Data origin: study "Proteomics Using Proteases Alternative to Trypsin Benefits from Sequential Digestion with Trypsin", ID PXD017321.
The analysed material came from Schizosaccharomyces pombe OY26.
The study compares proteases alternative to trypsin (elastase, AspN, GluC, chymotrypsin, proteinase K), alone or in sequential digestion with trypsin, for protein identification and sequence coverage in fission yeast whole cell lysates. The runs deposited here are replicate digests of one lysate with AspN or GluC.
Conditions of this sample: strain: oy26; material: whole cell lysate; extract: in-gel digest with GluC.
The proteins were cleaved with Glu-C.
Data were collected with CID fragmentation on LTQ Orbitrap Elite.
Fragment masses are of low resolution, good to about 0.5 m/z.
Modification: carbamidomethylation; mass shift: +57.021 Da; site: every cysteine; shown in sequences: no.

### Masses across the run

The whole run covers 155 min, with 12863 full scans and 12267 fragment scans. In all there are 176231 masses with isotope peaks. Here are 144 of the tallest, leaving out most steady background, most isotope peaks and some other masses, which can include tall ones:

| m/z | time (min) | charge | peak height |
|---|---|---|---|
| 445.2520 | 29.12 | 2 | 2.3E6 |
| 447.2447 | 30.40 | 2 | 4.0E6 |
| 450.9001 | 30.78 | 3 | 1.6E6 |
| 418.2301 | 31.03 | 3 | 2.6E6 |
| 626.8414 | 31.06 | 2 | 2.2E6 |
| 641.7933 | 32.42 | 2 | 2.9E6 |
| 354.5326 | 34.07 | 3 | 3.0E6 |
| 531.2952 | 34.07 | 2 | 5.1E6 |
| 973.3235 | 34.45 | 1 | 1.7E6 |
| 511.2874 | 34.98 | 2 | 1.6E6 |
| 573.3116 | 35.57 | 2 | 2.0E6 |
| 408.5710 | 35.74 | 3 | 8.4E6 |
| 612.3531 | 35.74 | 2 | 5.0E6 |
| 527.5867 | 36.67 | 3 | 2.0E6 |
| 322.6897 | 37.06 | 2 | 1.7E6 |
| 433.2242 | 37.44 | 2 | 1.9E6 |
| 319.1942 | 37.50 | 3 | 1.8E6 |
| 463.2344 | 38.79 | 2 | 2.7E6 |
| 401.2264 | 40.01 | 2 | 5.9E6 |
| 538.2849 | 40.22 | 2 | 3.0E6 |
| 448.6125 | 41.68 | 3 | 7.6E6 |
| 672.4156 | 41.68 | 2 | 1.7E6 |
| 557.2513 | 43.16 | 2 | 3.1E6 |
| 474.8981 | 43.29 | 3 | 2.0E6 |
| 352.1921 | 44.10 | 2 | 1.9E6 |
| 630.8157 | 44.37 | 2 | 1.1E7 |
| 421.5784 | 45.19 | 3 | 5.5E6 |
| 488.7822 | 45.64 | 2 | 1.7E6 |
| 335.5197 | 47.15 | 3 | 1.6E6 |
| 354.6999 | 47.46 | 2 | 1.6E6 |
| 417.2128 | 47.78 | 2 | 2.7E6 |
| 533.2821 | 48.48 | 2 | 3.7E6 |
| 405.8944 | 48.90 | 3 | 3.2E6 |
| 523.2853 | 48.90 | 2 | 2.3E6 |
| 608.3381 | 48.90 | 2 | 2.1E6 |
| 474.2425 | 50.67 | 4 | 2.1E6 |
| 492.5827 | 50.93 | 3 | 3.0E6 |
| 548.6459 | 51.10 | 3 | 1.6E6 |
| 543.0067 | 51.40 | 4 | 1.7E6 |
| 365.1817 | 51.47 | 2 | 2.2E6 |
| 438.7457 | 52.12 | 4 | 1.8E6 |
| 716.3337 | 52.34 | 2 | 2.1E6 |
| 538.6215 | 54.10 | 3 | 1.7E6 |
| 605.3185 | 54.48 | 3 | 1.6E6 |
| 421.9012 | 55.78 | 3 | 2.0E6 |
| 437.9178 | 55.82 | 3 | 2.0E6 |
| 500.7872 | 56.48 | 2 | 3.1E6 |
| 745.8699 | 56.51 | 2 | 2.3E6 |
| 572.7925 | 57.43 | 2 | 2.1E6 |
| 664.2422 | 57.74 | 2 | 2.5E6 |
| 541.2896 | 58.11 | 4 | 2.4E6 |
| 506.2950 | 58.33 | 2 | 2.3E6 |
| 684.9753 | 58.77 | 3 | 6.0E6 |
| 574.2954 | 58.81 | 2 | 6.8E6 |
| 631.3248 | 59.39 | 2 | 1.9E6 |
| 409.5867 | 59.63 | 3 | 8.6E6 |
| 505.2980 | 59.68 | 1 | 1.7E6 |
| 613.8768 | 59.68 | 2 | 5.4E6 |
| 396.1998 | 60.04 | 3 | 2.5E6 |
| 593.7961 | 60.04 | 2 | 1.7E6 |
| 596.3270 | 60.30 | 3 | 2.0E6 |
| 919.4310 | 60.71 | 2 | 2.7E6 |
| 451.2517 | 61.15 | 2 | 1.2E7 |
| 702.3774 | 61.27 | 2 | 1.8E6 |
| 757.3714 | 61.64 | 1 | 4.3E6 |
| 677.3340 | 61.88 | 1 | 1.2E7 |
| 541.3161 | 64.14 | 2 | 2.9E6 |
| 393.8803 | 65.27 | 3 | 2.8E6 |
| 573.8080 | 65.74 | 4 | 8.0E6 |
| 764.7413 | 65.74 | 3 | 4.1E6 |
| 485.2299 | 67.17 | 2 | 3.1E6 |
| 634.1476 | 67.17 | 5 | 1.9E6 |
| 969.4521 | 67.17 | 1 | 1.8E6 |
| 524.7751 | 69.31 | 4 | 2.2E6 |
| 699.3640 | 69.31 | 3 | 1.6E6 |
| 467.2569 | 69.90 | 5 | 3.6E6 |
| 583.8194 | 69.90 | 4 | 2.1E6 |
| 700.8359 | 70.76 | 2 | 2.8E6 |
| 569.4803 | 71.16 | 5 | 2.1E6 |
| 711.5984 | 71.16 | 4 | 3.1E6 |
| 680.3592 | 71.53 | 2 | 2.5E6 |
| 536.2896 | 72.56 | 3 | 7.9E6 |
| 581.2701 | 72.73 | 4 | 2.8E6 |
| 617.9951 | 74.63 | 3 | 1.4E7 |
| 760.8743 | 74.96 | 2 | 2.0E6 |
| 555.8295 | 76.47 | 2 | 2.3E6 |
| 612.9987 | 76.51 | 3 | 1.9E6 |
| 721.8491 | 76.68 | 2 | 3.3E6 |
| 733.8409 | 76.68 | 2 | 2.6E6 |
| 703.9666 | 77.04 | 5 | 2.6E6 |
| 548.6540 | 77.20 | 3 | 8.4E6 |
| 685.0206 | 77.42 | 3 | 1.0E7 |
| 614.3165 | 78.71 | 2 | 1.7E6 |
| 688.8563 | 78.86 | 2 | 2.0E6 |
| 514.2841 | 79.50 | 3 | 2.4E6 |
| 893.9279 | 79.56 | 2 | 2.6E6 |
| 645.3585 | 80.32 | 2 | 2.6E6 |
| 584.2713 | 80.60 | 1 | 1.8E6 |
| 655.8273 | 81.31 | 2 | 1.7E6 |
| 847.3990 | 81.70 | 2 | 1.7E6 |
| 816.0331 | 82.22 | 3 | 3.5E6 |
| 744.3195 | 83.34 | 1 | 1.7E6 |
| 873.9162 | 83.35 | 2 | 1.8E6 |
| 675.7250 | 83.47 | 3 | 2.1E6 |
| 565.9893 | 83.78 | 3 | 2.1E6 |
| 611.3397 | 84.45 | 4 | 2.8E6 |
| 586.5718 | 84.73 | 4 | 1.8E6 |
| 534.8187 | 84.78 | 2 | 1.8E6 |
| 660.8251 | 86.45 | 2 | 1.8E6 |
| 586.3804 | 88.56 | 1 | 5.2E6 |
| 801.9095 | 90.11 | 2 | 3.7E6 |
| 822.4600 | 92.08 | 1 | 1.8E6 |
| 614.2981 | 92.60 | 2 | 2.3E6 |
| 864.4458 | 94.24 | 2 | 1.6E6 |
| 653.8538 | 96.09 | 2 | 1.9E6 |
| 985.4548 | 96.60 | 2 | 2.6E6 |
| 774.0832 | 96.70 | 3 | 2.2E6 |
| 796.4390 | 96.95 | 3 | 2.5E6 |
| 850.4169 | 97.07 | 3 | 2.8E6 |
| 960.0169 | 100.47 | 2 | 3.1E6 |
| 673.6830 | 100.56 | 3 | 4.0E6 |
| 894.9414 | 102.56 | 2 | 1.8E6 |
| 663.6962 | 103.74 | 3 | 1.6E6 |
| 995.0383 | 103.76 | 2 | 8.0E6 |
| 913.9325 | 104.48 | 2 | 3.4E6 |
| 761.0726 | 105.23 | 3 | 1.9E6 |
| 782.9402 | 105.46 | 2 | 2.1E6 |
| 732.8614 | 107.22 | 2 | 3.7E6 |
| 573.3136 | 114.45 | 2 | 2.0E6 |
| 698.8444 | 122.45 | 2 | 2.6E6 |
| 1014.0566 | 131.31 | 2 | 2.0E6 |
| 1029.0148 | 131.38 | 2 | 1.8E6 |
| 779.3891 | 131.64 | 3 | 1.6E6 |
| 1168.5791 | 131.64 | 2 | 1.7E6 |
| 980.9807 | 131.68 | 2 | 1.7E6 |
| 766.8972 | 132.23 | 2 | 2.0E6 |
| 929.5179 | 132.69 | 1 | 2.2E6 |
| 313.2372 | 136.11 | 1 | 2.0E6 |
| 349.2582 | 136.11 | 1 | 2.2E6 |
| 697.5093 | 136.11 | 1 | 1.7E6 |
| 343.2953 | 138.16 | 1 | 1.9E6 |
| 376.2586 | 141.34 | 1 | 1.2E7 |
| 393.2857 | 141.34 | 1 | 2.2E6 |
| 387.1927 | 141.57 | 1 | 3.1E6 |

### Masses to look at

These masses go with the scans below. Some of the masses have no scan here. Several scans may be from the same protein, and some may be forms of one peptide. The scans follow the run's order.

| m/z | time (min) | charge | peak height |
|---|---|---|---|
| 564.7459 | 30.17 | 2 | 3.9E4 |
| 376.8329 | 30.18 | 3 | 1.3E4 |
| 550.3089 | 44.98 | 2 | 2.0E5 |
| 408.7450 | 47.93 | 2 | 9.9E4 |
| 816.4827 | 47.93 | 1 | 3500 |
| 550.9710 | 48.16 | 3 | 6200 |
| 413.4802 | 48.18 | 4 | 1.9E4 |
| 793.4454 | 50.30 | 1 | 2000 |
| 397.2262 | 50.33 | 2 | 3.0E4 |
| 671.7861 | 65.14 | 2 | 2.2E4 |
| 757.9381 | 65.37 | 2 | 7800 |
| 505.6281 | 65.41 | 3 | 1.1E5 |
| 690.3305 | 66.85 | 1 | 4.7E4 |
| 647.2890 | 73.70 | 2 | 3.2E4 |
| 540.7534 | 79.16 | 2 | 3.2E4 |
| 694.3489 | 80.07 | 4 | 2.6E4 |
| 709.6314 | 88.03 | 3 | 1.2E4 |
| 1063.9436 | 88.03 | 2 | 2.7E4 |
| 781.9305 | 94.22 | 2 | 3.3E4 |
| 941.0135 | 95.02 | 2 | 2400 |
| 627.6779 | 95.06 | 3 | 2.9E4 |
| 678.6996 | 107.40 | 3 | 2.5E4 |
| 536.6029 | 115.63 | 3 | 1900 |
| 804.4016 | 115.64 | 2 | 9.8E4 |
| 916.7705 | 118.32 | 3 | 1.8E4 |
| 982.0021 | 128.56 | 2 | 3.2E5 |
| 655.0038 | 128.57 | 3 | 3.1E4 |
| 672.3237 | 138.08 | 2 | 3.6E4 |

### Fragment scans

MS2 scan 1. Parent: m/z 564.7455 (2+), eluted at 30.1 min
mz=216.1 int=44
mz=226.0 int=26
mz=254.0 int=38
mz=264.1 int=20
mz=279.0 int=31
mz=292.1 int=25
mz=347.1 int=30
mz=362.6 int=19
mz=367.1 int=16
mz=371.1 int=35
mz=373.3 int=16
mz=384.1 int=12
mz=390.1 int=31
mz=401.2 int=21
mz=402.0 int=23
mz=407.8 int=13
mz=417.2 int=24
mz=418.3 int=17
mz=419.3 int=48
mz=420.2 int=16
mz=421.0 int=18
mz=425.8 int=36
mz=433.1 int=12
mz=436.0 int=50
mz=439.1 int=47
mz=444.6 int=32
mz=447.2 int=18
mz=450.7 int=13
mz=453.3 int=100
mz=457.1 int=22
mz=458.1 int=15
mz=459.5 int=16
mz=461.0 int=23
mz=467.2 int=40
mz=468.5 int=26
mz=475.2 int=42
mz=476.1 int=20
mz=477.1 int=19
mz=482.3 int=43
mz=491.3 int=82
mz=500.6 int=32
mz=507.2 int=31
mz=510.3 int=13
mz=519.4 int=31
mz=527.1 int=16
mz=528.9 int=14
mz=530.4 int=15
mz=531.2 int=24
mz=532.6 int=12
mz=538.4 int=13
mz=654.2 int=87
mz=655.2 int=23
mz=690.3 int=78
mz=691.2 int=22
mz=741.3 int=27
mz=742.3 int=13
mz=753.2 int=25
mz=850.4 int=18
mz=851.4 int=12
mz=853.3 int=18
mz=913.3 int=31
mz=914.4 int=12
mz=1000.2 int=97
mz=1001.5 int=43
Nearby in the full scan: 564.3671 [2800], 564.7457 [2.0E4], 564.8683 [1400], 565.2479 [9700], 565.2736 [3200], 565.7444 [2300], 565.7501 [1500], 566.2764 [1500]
Top hit: KSCVSKCME (prob. 99%)
Ion assignments:
| m/z | ion |
|---|---|
| 279.0 | y2 |
| 439.1 | y3 |
| 654.2 | y5 |
| 753.2 | y6 |
| 913.3 | y7 |
| 1000.2 | y8 |
| 500.6 | y8++ |
| 216.1 | b2 |
| 475.2 | b4 |
| 690.3 | b6 |
| 850.4 | b7 |
| 425.8 | b7++ |
| 491.3 | b8++ |
| 421.0 | y3-H2O |
| 457.1 | b4-H2O or y7++ |
| 655.2 | y5 13C |
| 691.2 | b6 13C |
| 851.4 | b7 13C |
| 914.4 | y7 13C |

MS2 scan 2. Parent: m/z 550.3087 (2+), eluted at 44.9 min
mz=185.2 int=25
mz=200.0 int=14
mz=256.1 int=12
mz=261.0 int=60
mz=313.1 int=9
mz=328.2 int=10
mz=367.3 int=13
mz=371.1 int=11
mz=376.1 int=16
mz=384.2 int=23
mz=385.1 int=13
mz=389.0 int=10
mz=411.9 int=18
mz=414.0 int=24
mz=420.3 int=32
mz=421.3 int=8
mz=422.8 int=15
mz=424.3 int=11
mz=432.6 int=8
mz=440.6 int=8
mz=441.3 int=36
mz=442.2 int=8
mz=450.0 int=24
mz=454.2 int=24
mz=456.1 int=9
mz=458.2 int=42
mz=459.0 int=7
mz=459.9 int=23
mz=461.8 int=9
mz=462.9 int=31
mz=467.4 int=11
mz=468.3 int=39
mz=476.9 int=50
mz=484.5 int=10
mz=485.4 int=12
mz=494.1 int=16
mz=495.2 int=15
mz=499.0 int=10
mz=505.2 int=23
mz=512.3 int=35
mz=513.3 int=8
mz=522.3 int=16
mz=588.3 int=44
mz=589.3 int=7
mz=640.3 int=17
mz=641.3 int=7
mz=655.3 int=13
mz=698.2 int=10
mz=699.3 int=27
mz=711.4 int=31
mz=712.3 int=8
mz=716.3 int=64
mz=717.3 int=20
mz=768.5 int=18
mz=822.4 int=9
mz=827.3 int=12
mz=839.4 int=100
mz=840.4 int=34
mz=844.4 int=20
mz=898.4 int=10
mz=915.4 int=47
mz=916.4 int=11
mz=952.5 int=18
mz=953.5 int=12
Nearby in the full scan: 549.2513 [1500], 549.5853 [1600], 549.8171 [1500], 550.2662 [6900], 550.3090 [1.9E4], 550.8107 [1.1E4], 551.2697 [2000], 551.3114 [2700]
Top hit: LAAQQKAQLE (prob. 99%)
Ion assignments:
| m/z | ion |
|---|---|
| 261.0 | y2 |
| 588.3 | y5 |
| 716.3 | y6 |
| 844.4 | y7 |
| 422.8 | y7++ |
| 915.4 | y8 |
| 458.2 | y8++ |
| 185.2 | b2 |
| 256.1 | b3 |
| 384.2 | b4 |
| 512.3 | b5 |
| 640.3 | b6 |
| 711.4 | b7 |
| 839.4 | b8 |
| 420.3 | b8++ |
| 952.5 | b9 |
| 476.9 | b9++ |
| 371.1 | y3-H2O |
| 699.3 | y6-NH3 |
| 898.4 | y8-NH3 |
| 822.4 | b8-NH3 |
| 494.1 | b5-H2O or y9++ |
| 513.3 | b5 13C |
| 589.3 | y5 13C |
| 641.3 | b6 13C |
| 712.3 | b7 13C |
| 717.3 | y6 13C |
| 840.4 | b8 13C |
| 916.4 | y8 13C |
| 953.5 | b9 13C |

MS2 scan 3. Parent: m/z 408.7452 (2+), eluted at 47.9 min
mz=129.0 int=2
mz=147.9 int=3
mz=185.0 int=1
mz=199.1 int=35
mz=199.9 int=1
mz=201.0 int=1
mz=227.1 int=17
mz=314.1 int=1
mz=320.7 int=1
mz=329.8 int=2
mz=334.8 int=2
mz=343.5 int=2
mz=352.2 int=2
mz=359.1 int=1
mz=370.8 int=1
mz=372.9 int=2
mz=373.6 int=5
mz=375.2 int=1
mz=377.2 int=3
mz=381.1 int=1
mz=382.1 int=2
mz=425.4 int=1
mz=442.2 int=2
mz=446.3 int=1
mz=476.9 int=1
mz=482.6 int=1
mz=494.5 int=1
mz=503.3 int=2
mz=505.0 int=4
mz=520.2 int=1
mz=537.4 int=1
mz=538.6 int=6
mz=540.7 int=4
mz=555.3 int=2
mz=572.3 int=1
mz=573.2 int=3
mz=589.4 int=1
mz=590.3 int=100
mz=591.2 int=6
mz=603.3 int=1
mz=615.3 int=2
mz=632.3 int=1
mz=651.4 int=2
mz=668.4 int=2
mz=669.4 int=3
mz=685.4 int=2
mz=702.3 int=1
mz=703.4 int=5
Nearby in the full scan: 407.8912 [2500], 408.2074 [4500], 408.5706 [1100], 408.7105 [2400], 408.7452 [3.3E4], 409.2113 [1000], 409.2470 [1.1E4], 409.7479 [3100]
Top hit: LISKINE (prob. 99%)
Ion assignments:
| m/z | ion |
|---|---|
| 147.9 | y1 |
| 590.3 | y5 |
| 703.4 | y6 |
| 227.1 | b2 |
| 442.2 | b4 |
| 555.3 | b5 |
| 669.4 | b6 |
| 573.2 | y5-NH3 |
| 199.1 | a2 |
| 591.2 | y5 13C |

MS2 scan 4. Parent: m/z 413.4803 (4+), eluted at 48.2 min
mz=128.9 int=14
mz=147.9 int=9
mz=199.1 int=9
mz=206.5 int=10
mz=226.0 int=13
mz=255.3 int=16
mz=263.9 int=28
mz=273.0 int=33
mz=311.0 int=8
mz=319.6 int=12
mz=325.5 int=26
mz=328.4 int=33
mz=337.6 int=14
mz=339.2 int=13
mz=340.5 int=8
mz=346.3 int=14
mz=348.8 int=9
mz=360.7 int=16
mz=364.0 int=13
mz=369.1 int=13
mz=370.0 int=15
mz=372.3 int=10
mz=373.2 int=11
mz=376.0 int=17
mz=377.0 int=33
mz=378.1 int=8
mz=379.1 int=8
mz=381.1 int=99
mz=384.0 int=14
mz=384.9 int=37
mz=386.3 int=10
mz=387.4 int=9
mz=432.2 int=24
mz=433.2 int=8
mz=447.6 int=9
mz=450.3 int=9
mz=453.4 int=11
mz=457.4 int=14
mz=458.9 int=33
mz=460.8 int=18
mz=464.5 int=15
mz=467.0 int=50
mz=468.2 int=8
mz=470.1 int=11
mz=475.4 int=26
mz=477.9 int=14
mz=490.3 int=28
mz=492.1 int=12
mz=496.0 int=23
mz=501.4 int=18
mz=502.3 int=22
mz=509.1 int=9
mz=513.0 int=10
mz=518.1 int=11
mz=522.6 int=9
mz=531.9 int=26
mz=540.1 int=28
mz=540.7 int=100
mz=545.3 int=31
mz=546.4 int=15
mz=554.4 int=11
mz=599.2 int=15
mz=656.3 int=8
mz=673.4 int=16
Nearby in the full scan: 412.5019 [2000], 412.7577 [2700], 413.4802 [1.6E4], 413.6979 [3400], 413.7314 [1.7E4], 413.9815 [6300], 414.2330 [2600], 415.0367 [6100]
Top hit: DKKSIFMKQIRQE (prob. 99%)
Ion assignments:
| m/z | ion |
|---|---|
| 147.9 | y1 |
| 432.2 | y3 |
| 545.3 | y4 |
| 673.4 | y5 |
| 467.0 | y7++ |
| 540.7 | y8++ |
| 372.3 | b3 |
| 433.2 | y3 13C |
| 546.4 | y4 13C |

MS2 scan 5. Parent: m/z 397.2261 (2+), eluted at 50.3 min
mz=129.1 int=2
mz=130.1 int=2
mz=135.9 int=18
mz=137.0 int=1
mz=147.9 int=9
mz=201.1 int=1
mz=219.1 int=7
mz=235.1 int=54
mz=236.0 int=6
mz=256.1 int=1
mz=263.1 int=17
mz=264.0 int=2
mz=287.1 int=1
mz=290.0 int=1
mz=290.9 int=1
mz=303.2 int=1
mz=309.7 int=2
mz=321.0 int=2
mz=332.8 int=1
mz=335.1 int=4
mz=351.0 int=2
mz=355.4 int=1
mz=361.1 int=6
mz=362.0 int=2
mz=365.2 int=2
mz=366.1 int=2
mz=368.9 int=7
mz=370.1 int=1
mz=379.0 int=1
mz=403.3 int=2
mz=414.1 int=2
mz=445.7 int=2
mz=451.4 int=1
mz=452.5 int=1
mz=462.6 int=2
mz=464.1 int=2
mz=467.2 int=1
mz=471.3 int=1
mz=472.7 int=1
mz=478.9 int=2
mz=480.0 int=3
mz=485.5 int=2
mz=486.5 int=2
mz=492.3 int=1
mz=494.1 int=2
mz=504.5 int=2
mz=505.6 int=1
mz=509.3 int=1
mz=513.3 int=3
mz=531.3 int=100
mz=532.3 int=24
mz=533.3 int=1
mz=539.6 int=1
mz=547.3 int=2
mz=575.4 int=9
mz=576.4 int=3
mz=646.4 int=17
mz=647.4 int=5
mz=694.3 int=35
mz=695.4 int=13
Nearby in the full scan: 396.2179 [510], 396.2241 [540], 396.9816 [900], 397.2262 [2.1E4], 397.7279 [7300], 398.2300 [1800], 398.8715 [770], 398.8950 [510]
Top hit: VYKLAAE (prob. 85%) / YVKLAAE (prob. 15%)
The fragments do not clearly separate these candidates.
Ion assignments under the best match:
| m/z | ion |
|---|---|
| 147.9 | y1 |
| 219.1 | y2 |
| 403.3 | y4 |
| 531.3 | y5 |
| 694.3 | y6 |
| 263.1 | b2 |
| 575.4 | b5 |
| 646.4 | b6 |
| 130.1 | y1-H2O |
| 513.3 | y5-H2O |
| 235.1 | a2 |
| 135.9 | Y immonium |
| 532.3 | y5 13C |
| 576.4 | b5 13C |
| 647.4 | b6 13C |
| 695.4 | y6 13C |

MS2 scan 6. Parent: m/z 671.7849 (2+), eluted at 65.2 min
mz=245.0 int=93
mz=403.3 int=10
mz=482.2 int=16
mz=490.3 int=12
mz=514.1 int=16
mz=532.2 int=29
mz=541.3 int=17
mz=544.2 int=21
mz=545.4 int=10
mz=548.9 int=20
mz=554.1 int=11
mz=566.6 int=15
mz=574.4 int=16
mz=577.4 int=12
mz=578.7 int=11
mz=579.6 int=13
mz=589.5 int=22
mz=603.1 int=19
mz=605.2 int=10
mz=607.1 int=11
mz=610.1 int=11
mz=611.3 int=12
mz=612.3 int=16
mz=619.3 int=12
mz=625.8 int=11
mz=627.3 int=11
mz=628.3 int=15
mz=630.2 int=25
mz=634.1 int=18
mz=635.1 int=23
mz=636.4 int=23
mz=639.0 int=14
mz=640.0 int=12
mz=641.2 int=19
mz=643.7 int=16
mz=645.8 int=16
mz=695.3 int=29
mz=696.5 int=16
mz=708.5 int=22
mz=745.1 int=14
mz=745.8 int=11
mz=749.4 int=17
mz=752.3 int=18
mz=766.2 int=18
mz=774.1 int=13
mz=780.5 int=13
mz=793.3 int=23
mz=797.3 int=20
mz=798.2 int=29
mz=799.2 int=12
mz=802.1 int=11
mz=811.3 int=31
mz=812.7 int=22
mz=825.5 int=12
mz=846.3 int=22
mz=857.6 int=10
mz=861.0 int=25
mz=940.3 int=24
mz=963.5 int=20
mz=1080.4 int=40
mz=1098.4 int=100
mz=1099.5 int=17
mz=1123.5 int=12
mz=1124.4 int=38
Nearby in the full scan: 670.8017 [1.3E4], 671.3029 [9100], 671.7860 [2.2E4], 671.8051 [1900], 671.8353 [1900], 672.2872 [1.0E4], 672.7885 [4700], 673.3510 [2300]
Top hit: SISSDSAYEGTPE (prob. 99%)
Ion assignments:
| m/z | ion |
|---|---|
| 245.0 | y2 |
| 403.3 | y4 |
| 532.2 | y5 |
| 695.3 | y6 |
| 766.2 | y7 |
| 811.3 | b8 |
| 940.3 | b9 |
| 1098.4 | b11 |
| 1124.4 | y11-H2O |
| 630.2 | b7-H2O |
| 793.3 | b8-H2O |
| 1080.4 | b11-H2O |
| 1099.5 | b11 13C |

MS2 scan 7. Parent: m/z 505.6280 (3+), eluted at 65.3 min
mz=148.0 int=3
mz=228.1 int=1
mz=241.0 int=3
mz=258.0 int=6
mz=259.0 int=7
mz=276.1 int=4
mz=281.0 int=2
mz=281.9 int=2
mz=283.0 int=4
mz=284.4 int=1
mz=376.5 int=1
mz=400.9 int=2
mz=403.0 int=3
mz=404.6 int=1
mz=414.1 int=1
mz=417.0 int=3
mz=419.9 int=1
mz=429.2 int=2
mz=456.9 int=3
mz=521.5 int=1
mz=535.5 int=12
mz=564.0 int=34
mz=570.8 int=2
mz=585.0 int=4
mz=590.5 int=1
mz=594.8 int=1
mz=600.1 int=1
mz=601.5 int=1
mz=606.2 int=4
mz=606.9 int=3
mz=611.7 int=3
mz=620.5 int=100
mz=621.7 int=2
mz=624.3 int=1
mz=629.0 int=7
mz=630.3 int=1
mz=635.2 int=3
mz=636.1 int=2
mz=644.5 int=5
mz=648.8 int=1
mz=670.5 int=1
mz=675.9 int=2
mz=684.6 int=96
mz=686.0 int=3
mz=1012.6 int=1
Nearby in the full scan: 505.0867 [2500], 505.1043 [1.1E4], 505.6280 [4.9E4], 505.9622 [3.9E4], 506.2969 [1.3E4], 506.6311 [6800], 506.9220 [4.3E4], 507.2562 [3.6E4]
Top hit: VKPYLVRNVGIQE (prob. 99%)
Ion assignments:
| m/z | ion |
|---|---|
| 148.0 | y1 |
| 276.1 | y2 |
| 644.5 | y11++ |
| 535.5 | b9++ |
| 564.0 | b10++ |
| 620.5 | b11++ |
| 684.6 | b12++ |
| 258.0 | y2-H2O |
| 259.0 | y2-NH3 |

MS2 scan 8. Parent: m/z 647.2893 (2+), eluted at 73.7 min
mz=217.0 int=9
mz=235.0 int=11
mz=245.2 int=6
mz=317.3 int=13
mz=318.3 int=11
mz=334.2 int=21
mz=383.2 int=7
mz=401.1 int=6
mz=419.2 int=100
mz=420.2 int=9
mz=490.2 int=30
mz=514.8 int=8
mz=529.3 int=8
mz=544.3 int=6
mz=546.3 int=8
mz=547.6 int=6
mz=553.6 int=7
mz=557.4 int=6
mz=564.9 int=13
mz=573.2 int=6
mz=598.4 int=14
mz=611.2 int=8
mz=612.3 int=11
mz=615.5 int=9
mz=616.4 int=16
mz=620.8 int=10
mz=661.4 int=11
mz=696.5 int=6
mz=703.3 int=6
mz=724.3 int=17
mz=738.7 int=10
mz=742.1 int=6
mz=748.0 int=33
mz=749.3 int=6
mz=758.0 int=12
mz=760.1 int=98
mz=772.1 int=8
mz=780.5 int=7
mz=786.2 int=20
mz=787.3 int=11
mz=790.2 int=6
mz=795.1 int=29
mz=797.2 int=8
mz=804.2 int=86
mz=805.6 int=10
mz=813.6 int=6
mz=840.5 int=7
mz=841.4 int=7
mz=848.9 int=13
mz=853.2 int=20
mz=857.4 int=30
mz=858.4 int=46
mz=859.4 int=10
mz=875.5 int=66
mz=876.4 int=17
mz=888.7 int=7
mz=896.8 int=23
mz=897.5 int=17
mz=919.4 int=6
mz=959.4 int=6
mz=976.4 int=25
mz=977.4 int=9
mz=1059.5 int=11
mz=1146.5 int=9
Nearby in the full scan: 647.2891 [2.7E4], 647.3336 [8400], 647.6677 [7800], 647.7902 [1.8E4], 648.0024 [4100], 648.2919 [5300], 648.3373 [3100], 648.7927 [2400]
Top hit: GIFGGNSGNAPSSE (prob. 99%)
Ion assignments:
| m/z | ion |
|---|---|
| 235.0 | y2 |
| 419.2 | y4 |
| 490.2 | y5 |
| 661.4 | y7 |
| 919.4 | y10 |
| 976.4 | y11 |
| 546.3 | b6 |
| 875.5 | b10 |
| 1059.5 | b12 |
| 1146.5 | b13 |
| 217.0 | y2-H2O |
| 401.1 | y4-H2O |
| 959.4 | y11-NH3 |
| 529.3 | b6-NH3 |
| 616.4 | b7-NH3 |
| 857.4 | b10-H2O |
| 858.4 | b10-NH3 |
| 420.2 | y4 13C |
| 859.4 | b10-NH3 13C |
| 876.4 | b10 13C |
| 977.4 | y11 13C |

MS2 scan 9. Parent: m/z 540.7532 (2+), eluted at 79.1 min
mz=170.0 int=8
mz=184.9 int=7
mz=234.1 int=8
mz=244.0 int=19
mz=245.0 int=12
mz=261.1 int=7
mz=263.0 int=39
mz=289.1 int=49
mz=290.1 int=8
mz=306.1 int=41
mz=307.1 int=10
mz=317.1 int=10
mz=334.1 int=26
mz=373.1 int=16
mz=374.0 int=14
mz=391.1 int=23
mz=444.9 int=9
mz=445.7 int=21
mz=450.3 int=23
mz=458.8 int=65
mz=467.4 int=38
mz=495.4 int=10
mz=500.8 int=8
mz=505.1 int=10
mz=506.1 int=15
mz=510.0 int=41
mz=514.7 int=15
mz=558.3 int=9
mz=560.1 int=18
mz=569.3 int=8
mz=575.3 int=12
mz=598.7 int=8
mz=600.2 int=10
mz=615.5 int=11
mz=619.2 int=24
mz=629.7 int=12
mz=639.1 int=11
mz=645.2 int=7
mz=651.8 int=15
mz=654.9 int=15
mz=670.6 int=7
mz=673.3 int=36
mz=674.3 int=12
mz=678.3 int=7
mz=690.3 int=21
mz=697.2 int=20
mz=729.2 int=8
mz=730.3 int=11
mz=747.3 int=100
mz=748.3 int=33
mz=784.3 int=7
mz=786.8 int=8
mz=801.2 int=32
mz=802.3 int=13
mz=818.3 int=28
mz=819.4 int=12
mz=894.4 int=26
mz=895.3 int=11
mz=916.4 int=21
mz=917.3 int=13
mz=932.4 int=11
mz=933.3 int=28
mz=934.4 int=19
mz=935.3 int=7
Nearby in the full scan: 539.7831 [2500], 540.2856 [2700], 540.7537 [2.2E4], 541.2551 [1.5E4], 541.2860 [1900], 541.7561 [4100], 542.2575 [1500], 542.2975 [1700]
Top hit: WFKLDQDE (prob. 99%)
Ion assignments:
| m/z | ion |
|---|---|
| 263.0 | y2 |
| 391.1 | y3 |
| 506.1 | y4 |
| 619.2 | y5 |
| 747.3 | y6 |
| 894.4 | y7 |
| 334.1 | b2 |
| 575.3 | b4 |
| 690.3 | b5 |
| 818.3 | b6 |
| 933.3 | b7 |
| 467.4 | b7++ |
| 373.1 | y3-H2O |
| 729.2 | y6-H2O |
| 730.3 | y6-NH3 |
| 558.3 | b4-NH3 |
| 673.3 | b5-NH3 |
| 916.4 | b7-NH3 |
| 306.1 | a2 |
| 674.3 | b5-NH3 13C |
| 748.3 | y6 13C |
| 819.4 | b6 13C |
| 895.3 | y7 13C |
| 917.3 | b7-NH3 13C |
| 934.4 | b7 13C |

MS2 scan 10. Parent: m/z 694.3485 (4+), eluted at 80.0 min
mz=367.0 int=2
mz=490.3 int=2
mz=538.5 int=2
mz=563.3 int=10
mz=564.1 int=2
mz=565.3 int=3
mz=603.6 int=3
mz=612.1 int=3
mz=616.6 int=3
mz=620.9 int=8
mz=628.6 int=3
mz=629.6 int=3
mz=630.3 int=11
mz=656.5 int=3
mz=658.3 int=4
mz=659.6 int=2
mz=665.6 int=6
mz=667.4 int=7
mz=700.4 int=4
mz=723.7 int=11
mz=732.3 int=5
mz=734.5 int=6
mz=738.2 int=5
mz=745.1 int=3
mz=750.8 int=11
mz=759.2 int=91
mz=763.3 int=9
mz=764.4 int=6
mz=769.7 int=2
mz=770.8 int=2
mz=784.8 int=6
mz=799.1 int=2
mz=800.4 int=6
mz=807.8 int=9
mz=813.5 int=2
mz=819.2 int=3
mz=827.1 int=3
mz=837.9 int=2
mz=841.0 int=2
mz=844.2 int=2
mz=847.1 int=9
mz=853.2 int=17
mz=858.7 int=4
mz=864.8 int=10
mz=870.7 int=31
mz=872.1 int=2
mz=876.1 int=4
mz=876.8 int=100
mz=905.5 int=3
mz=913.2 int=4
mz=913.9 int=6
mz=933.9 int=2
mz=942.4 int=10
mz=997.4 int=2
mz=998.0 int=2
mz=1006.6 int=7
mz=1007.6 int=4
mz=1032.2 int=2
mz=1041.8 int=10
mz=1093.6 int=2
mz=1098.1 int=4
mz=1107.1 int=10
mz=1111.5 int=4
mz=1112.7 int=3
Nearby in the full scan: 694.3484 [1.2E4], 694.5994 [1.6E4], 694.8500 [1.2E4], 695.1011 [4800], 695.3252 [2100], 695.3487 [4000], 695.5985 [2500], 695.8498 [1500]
Top hit: no reliable match

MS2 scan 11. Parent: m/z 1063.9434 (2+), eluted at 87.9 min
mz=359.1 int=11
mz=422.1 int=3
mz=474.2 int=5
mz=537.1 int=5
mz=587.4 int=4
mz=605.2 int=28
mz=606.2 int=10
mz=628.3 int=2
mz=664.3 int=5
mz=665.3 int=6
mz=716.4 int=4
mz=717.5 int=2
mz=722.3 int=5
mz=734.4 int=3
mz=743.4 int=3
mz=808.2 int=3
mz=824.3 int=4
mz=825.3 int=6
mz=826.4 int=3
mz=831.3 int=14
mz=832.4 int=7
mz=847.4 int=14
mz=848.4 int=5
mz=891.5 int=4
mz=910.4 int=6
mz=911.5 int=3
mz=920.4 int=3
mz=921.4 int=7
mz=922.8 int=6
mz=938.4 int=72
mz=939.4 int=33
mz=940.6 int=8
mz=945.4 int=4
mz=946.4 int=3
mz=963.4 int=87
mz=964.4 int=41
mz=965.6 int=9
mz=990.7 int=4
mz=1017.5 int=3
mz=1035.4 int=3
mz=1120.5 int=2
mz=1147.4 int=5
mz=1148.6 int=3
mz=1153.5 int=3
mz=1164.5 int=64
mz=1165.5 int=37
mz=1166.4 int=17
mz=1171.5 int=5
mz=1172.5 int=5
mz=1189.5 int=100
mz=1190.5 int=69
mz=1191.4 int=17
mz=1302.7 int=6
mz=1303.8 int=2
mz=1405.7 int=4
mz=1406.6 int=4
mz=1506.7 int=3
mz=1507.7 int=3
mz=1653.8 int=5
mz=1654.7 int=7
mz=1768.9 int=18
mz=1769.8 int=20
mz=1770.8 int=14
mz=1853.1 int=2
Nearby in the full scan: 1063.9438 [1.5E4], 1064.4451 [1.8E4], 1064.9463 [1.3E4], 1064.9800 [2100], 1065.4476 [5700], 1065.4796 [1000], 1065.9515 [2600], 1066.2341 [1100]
Top hit: NCFDKCIPEPGSTFDPNE (prob. 99%)
Ion assignments:
| m/z | ion |
|---|---|
| 359.1 | y3 |
| 474.2 | y4 |
| 722.3 | y6 |
| 963.4 | y9 |
| 1189.5 | y11 |
| 1302.7 | y12 |
| 422.1 | b3 |
| 537.1 | b4 |
| 665.3 | b5 |
| 825.3 | b6 |
| 938.4 | b7 |
| 1035.4 | b8 |
| 1164.5 | b9 |
| 1506.7 | b13 |
| 1653.8 | b14 |
| 1768.9 | b15 |
| 945.4 | y9-H2O |
| 1171.5 | y11-H2O |
| 1172.5 | y11-NH3 |
| 808.2 | b6-NH3 |
| 920.4 | b7-H2O |
| 921.4 | b7-NH3 |
| 1017.5 | b8-H2O |
| 1147.4 | b9-NH3 |
| 910.4 | a7 |
| 826.4 | b6 13C |
| 939.4 | b7 13C |
| 964.4 | y9 13C |
| 1148.6 | b9-NH3 13C |
| 1165.5 | b9 13C |
| 1190.5 | y11 13C |
| 1303.8 | y12 13C |
| 1507.7 | b13 13C |
| 1769.8 | b15 13C |

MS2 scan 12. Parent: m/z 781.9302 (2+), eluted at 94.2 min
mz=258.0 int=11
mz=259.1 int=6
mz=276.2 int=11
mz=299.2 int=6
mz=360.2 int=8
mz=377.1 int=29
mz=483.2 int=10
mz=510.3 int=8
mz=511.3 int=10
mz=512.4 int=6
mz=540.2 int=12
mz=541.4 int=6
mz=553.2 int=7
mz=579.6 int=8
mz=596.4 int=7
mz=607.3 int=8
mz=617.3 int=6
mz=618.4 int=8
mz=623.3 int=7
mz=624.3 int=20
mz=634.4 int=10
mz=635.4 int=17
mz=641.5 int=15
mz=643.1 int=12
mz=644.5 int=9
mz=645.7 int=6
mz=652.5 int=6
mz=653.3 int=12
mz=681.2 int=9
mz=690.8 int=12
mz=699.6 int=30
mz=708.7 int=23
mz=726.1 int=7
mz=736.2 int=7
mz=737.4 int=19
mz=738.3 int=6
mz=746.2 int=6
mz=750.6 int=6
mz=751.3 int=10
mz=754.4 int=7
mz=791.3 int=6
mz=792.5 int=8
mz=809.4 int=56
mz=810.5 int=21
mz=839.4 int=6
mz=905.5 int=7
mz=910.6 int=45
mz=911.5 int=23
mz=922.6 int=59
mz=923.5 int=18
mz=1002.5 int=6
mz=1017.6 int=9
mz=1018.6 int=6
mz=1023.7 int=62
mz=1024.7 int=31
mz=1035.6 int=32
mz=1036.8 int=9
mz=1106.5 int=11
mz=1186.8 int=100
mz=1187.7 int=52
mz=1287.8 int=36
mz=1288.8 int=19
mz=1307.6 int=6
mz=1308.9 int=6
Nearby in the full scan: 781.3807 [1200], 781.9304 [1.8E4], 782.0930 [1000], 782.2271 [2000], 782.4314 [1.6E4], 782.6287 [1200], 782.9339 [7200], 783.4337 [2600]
Top hit: ALANSAILRLYTQE (prob. 99%)
Ion assignments:
| m/z | ion |
|---|---|
| 276.2 | y2 |
| 377.1 | y3 |
| 540.2 | y4 |
| 653.3 | y5 |
| 809.4 | y6 |
| 922.6 | y7 |
| 1035.6 | y8 |
| 1106.5 | y9 |
| 1307.6 | y11 |
| 641.5 | b7 |
| 754.4 | b8 |
| 910.6 | b9 |
| 1023.7 | b10 |
| 1186.8 | b11 |
| 1287.8 | b12 |
| 644.5 | b12++ |
| 708.7 | b13++ |
| 258.0 | y2-H2O |
| 360.2 | y3-NH3 |
| 635.4 | y5-H2O |
| 792.5 | y6-NH3 |
| 905.5 | y7-NH3 |
| 1017.6 | y8-H2O |
| 510.3 | b6-H2O |
| 511.3 | b6-NH3 |
| 623.3 | b7-H2O |
| 624.3 | b7-NH3 |
| 737.4 | b8-NH3 |
| 738.3 | b8-NH3 13C |
| 810.5 | y6 13C |
| 911.5 | b9 13C |
| 923.5 | y7 13C |
| 1024.7 | b10 13C |
| 1036.8 | y8 13C |
| 1187.7 | b11 13C |
| 1288.8 | b12 13C |

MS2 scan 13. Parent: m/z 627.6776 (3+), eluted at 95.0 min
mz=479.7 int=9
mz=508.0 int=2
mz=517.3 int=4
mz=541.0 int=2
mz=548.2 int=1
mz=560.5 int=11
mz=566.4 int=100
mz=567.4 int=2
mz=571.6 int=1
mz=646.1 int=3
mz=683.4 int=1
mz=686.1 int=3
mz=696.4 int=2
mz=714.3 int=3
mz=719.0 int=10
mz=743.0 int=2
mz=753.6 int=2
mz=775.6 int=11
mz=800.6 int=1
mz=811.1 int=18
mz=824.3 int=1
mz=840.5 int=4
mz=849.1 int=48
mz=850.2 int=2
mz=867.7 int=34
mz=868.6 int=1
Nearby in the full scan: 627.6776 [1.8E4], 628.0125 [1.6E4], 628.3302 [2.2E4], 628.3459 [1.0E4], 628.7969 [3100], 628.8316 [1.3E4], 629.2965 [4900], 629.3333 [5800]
Top hit: ALPDALVRLRNATNDLE (prob. 99%)
Ion assignments:
| m/z | ion |
|---|---|
| 849.1 | y15++ |
| 566.4 | y15+++ |
| 646.1 | b12++ |
| 811.1 | b15++ |
| 541.0 | b15+++ |
| 867.7 | b16++ |
| 560.5 | y15-H2O+++ |

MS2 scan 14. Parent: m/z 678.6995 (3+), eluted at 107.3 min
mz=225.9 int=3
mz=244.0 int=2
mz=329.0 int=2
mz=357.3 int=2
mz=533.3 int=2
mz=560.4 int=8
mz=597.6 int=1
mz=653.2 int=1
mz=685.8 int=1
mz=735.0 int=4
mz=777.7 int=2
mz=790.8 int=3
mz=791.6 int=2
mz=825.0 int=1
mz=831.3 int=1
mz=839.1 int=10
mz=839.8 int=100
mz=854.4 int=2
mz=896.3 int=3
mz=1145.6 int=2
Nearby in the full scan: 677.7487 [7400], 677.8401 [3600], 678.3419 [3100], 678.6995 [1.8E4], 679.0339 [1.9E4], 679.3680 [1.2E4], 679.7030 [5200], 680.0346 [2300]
Top hit: [+42.0106]-SNLPIYNFIRKLPKCE (prob. 90%)
Ion assignments:
| m/z | ion |
|---|---|
| 533.3 | y4 |
| 839.8 | y13++ |
| 560.4 | y13+++ |
| 896.3 | y14++ |
| 357.3 | b3 |

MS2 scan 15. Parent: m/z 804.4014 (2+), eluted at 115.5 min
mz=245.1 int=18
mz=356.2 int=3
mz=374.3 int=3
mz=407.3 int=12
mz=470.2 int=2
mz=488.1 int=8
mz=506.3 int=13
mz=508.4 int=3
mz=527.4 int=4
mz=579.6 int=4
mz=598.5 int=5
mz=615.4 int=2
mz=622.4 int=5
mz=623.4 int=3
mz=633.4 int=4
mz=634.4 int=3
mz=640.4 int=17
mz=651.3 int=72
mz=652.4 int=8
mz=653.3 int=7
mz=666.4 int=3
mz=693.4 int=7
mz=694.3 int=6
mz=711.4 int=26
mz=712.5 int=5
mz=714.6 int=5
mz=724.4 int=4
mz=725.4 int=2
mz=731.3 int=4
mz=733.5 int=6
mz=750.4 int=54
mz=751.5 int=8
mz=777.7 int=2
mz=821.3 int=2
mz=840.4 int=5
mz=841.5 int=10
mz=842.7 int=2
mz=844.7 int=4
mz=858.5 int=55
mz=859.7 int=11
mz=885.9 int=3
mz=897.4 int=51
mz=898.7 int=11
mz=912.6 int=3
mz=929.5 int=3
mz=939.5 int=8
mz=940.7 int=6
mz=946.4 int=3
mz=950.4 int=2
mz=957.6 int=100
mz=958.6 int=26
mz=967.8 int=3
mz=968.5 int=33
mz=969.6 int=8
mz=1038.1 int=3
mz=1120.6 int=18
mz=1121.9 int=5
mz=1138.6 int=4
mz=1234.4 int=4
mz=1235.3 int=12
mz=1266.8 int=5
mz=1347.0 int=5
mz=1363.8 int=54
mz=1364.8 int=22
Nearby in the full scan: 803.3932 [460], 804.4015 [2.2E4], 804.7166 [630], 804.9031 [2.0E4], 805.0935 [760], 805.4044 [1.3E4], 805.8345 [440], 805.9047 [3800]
Top hit: LIDQGLAFVYNEPE (prob. 99%)
Ion assignments:
| m/z | ion |
|---|---|
| 245.1 | y2 |
| 374.3 | y3 |
| 488.1 | y4 |
| 651.3 | y5 |
| 750.4 | y6 |
| 897.4 | y7 |
| 968.5 | y8 |
| 1138.6 | y10 |
| 527.4 | b5 |
| 640.4 | b6 |
| 711.4 | b7 |
| 858.5 | b8 |
| 957.6 | b9 |
| 1120.6 | b10 |
| 1363.8 | b12 |
| 356.2 | y3-H2O |
| 633.4 | y5-H2O |
| 950.4 | y8-H2O |
| 622.4 | b6-H2O |
| 693.4 | b7-H2O |
| 840.4 | b8-H2O |
| 841.5 | b8-NH3 |
| 939.5 | b9-H2O |
| 929.5 | a9 |
| 652.4 | y5 13C |
| 712.5 | b7 13C |
| 751.5 | y6 13C |
| 842.7 | b8-NH3 13C |
| 859.7 | b8 13C |
| 958.6 | b9 13C |
| 969.6 | y8 13C |
| 1364.8 | b12 13C |

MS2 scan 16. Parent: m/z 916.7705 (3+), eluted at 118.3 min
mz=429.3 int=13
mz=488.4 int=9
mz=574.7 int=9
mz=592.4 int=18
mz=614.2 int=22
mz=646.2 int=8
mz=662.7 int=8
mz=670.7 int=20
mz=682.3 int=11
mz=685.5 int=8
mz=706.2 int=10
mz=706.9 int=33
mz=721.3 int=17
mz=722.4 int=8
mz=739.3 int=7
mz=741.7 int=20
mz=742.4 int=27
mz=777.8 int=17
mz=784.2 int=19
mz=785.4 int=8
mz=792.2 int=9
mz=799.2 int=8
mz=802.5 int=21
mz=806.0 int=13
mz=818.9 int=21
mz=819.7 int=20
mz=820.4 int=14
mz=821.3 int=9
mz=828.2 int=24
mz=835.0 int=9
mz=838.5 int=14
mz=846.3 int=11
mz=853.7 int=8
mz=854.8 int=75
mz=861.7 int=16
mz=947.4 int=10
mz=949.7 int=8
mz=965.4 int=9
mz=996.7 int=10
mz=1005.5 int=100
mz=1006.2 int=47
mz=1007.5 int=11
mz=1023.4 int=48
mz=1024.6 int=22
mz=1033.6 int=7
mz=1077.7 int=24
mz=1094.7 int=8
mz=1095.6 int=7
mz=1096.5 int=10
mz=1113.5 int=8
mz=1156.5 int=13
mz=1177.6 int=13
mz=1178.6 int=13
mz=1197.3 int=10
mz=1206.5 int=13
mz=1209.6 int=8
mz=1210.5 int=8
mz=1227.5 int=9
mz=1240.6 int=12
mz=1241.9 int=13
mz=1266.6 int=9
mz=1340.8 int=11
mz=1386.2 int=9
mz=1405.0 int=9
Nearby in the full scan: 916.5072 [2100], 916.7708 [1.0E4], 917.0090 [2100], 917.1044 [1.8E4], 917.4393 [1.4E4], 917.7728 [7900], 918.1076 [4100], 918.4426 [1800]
Top hit: unidentified

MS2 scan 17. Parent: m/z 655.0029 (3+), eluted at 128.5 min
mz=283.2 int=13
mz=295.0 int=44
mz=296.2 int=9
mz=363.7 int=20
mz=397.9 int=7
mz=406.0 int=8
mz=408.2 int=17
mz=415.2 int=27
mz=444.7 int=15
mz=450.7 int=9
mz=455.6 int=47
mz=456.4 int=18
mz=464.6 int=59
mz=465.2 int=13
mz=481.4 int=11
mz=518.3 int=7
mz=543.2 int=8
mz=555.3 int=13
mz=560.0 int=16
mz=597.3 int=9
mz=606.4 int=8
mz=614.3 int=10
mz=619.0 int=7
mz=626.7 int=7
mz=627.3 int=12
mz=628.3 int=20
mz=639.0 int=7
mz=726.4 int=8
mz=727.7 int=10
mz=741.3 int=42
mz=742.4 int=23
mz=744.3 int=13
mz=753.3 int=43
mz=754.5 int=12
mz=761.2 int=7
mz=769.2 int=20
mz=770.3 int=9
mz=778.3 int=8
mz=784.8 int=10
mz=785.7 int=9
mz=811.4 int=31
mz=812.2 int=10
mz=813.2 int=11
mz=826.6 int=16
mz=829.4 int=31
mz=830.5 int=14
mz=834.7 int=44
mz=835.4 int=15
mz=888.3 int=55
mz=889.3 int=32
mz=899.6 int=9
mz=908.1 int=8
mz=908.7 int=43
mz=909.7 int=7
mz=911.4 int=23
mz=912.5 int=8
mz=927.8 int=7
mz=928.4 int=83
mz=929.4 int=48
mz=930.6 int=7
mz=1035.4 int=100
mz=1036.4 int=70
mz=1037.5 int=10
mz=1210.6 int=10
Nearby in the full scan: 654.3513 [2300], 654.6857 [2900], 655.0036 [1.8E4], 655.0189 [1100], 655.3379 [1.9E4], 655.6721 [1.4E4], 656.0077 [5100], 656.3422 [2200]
Top hit: IAPNFANTVPGQPTFLFE (prob. 90%)
Ion assignments:
| m/z | ion |
|---|---|
| 295.0 | y2 |
| 408.2 | y3 |
| 555.3 | y4 |
| 753.3 | y6 |
| 1035.4 | y9 |
| 543.2 | b5 |
| 614.3 | b6 |
| 829.4 | b8 |
| 928.4 | b9 |
| 464.6 | b9++ |
| 1210.6 | b12 |
| 778.3 | b15++ |
| 834.7 | b16++ |
| 908.7 | b17++ |
| 811.4 | b8-H2O |
| 911.4 | b9-NH3 |
| 455.6 | b9-H2O++ |
| 899.6 | b17-H2O++ |
| 754.5 | y6 13C |
| 830.5 | b8 13C |
| 912.5 | b9-NH3 13C |
| 929.4 | b9 13C |
| 1036.4 | y9 13C |

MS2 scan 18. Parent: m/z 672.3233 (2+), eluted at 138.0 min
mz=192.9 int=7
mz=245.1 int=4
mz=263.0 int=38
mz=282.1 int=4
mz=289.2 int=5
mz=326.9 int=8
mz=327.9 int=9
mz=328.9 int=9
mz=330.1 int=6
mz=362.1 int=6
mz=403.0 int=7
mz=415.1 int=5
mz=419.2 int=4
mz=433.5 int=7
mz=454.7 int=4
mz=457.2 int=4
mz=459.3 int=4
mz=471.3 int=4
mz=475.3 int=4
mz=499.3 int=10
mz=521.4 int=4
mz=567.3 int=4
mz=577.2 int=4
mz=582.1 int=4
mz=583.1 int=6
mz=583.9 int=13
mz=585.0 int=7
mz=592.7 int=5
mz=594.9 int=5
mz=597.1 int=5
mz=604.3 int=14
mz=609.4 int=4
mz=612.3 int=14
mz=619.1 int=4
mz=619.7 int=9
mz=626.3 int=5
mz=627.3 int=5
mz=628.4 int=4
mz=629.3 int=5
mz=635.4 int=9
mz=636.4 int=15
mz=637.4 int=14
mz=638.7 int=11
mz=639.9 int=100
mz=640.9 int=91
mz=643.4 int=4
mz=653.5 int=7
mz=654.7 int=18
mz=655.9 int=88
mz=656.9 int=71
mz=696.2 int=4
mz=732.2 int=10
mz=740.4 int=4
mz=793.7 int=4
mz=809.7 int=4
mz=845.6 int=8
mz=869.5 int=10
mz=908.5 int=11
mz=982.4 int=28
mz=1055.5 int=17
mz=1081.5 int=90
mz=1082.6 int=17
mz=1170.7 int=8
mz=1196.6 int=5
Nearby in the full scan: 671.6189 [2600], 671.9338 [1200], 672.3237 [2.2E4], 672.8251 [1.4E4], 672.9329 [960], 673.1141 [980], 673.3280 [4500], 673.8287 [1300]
Top hit: [+42.0106]-MDPILQELVDE (prob. 99%)
Ion assignments:
| m/z | ion |
|---|---|
| 263.0 | y2 |
| 362.1 | y3 |
| 475.3 | y4 |
| 604.3 | y5 |
| 732.2 | y6 |
| 1055.5 | y9 |
| 1170.7 | y10 |
| 499.3 | b4 |
| 612.3 | b5 |
| 740.4 | b6 |
| 869.5 | b7 |
| 982.4 | b8 |
| 1081.5 | b9 |
| 1196.6 | b10 |
| 245.1 | y2-H2O |
| 457.2 | y4-H2O |
| 471.3 | a4 |
| 1082.6 | b9 13C |

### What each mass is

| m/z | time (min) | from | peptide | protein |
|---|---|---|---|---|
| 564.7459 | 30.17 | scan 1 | KSCVSKCME | tim13 |
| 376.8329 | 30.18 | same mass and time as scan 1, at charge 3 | KSCVSKCME | tim13 |
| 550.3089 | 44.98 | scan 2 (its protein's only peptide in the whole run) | LAAQQKAQLE | xpo1 (rests on one peptide) |
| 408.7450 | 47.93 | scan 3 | LISKINE | tim13 |
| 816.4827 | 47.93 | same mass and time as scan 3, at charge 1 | LISKINE | tim13 |
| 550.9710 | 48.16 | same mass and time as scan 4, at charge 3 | DKKSIFMKQIRQE | tim13 |
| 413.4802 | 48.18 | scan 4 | DKKSIFMKQIRQE | tim13 |
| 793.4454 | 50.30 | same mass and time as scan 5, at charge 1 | VYKLAAE | dea2 |
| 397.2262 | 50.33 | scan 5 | VYKLAAE | dea2 |
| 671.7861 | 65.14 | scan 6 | SISSDSAYEGTPE | alp31 |
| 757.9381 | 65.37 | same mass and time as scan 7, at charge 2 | VKPYLVRNVGIQE | lrs1 |
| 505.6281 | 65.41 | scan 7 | VKPYLVRNVGIQE | lrs1 |
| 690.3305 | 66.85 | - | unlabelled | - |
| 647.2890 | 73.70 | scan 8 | GIFGGNSGNAPSSE | tim13 |
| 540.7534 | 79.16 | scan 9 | WFKLDQDE | SPCC1840.05c |
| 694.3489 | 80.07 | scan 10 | unlabelled | - |
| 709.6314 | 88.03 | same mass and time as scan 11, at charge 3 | NCFDKCIPEPGSTFDPNE | tim13 |
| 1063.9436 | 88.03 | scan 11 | NCFDKCIPEPGSTFDPNE | tim13 |
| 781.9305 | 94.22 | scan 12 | ALANSAILRLYTQE | lrs1 |
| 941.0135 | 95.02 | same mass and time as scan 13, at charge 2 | ALPDALVRLRNATNDLE | alp31 |
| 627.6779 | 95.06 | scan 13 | ALPDALVRLRNATNDLE | alp31 |
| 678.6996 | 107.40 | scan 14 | [+42.0106]-SNLPIYNFIRKLPKCE | dea2 |
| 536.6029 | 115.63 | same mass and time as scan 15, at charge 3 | LIDQGLAFVYNEPE | lrs1 |
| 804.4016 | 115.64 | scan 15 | LIDQGLAFVYNEPE | lrs1 |
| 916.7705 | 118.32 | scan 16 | unlabelled | - |
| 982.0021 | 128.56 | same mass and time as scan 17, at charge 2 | IAPNFANTVPGQPTFLFE | lrs1 |
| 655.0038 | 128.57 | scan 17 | IAPNFANTVPGQPTFLFE | lrs1 |
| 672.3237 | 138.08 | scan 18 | [+42.0106]-MDPILQELVDE | SPCC1840.05c |

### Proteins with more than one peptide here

- Scans 1, 3, 4, 8 and 11: 5 peptides of Mitochondrial import inner membrane translocase subunit tim13 (tim13, Q10481). These scans cover residues 2-28 and 37-70 of its 95 residues.
- Scans 5 and 14: 2 peptides of Adenine deaminase (dea2, Q9P6I7). These scans cover residues 2-17 and 195-201 of its 367 residues.
- Scans 6 and 13: 2 peptides of Tubulin-specific chaperone A (alp31, Q9Y703). These scans cover residues 62-91 of its 119 residues.
- Scans 7, 12, 15 and 17: 4 peptides of Putative leucine--tRNA ligase, cytoplasmic (lrs1, Q10490). These scans cover residues 522-535, 779-792, 1046-1058 and 1090-1107 of its 1111 residues.
- Scans 9 and 18: 2 peptides of Probable phosphoribomutase (SPCC1840.05c, O74478). These scans cover residues 1-19 of its 587 residues.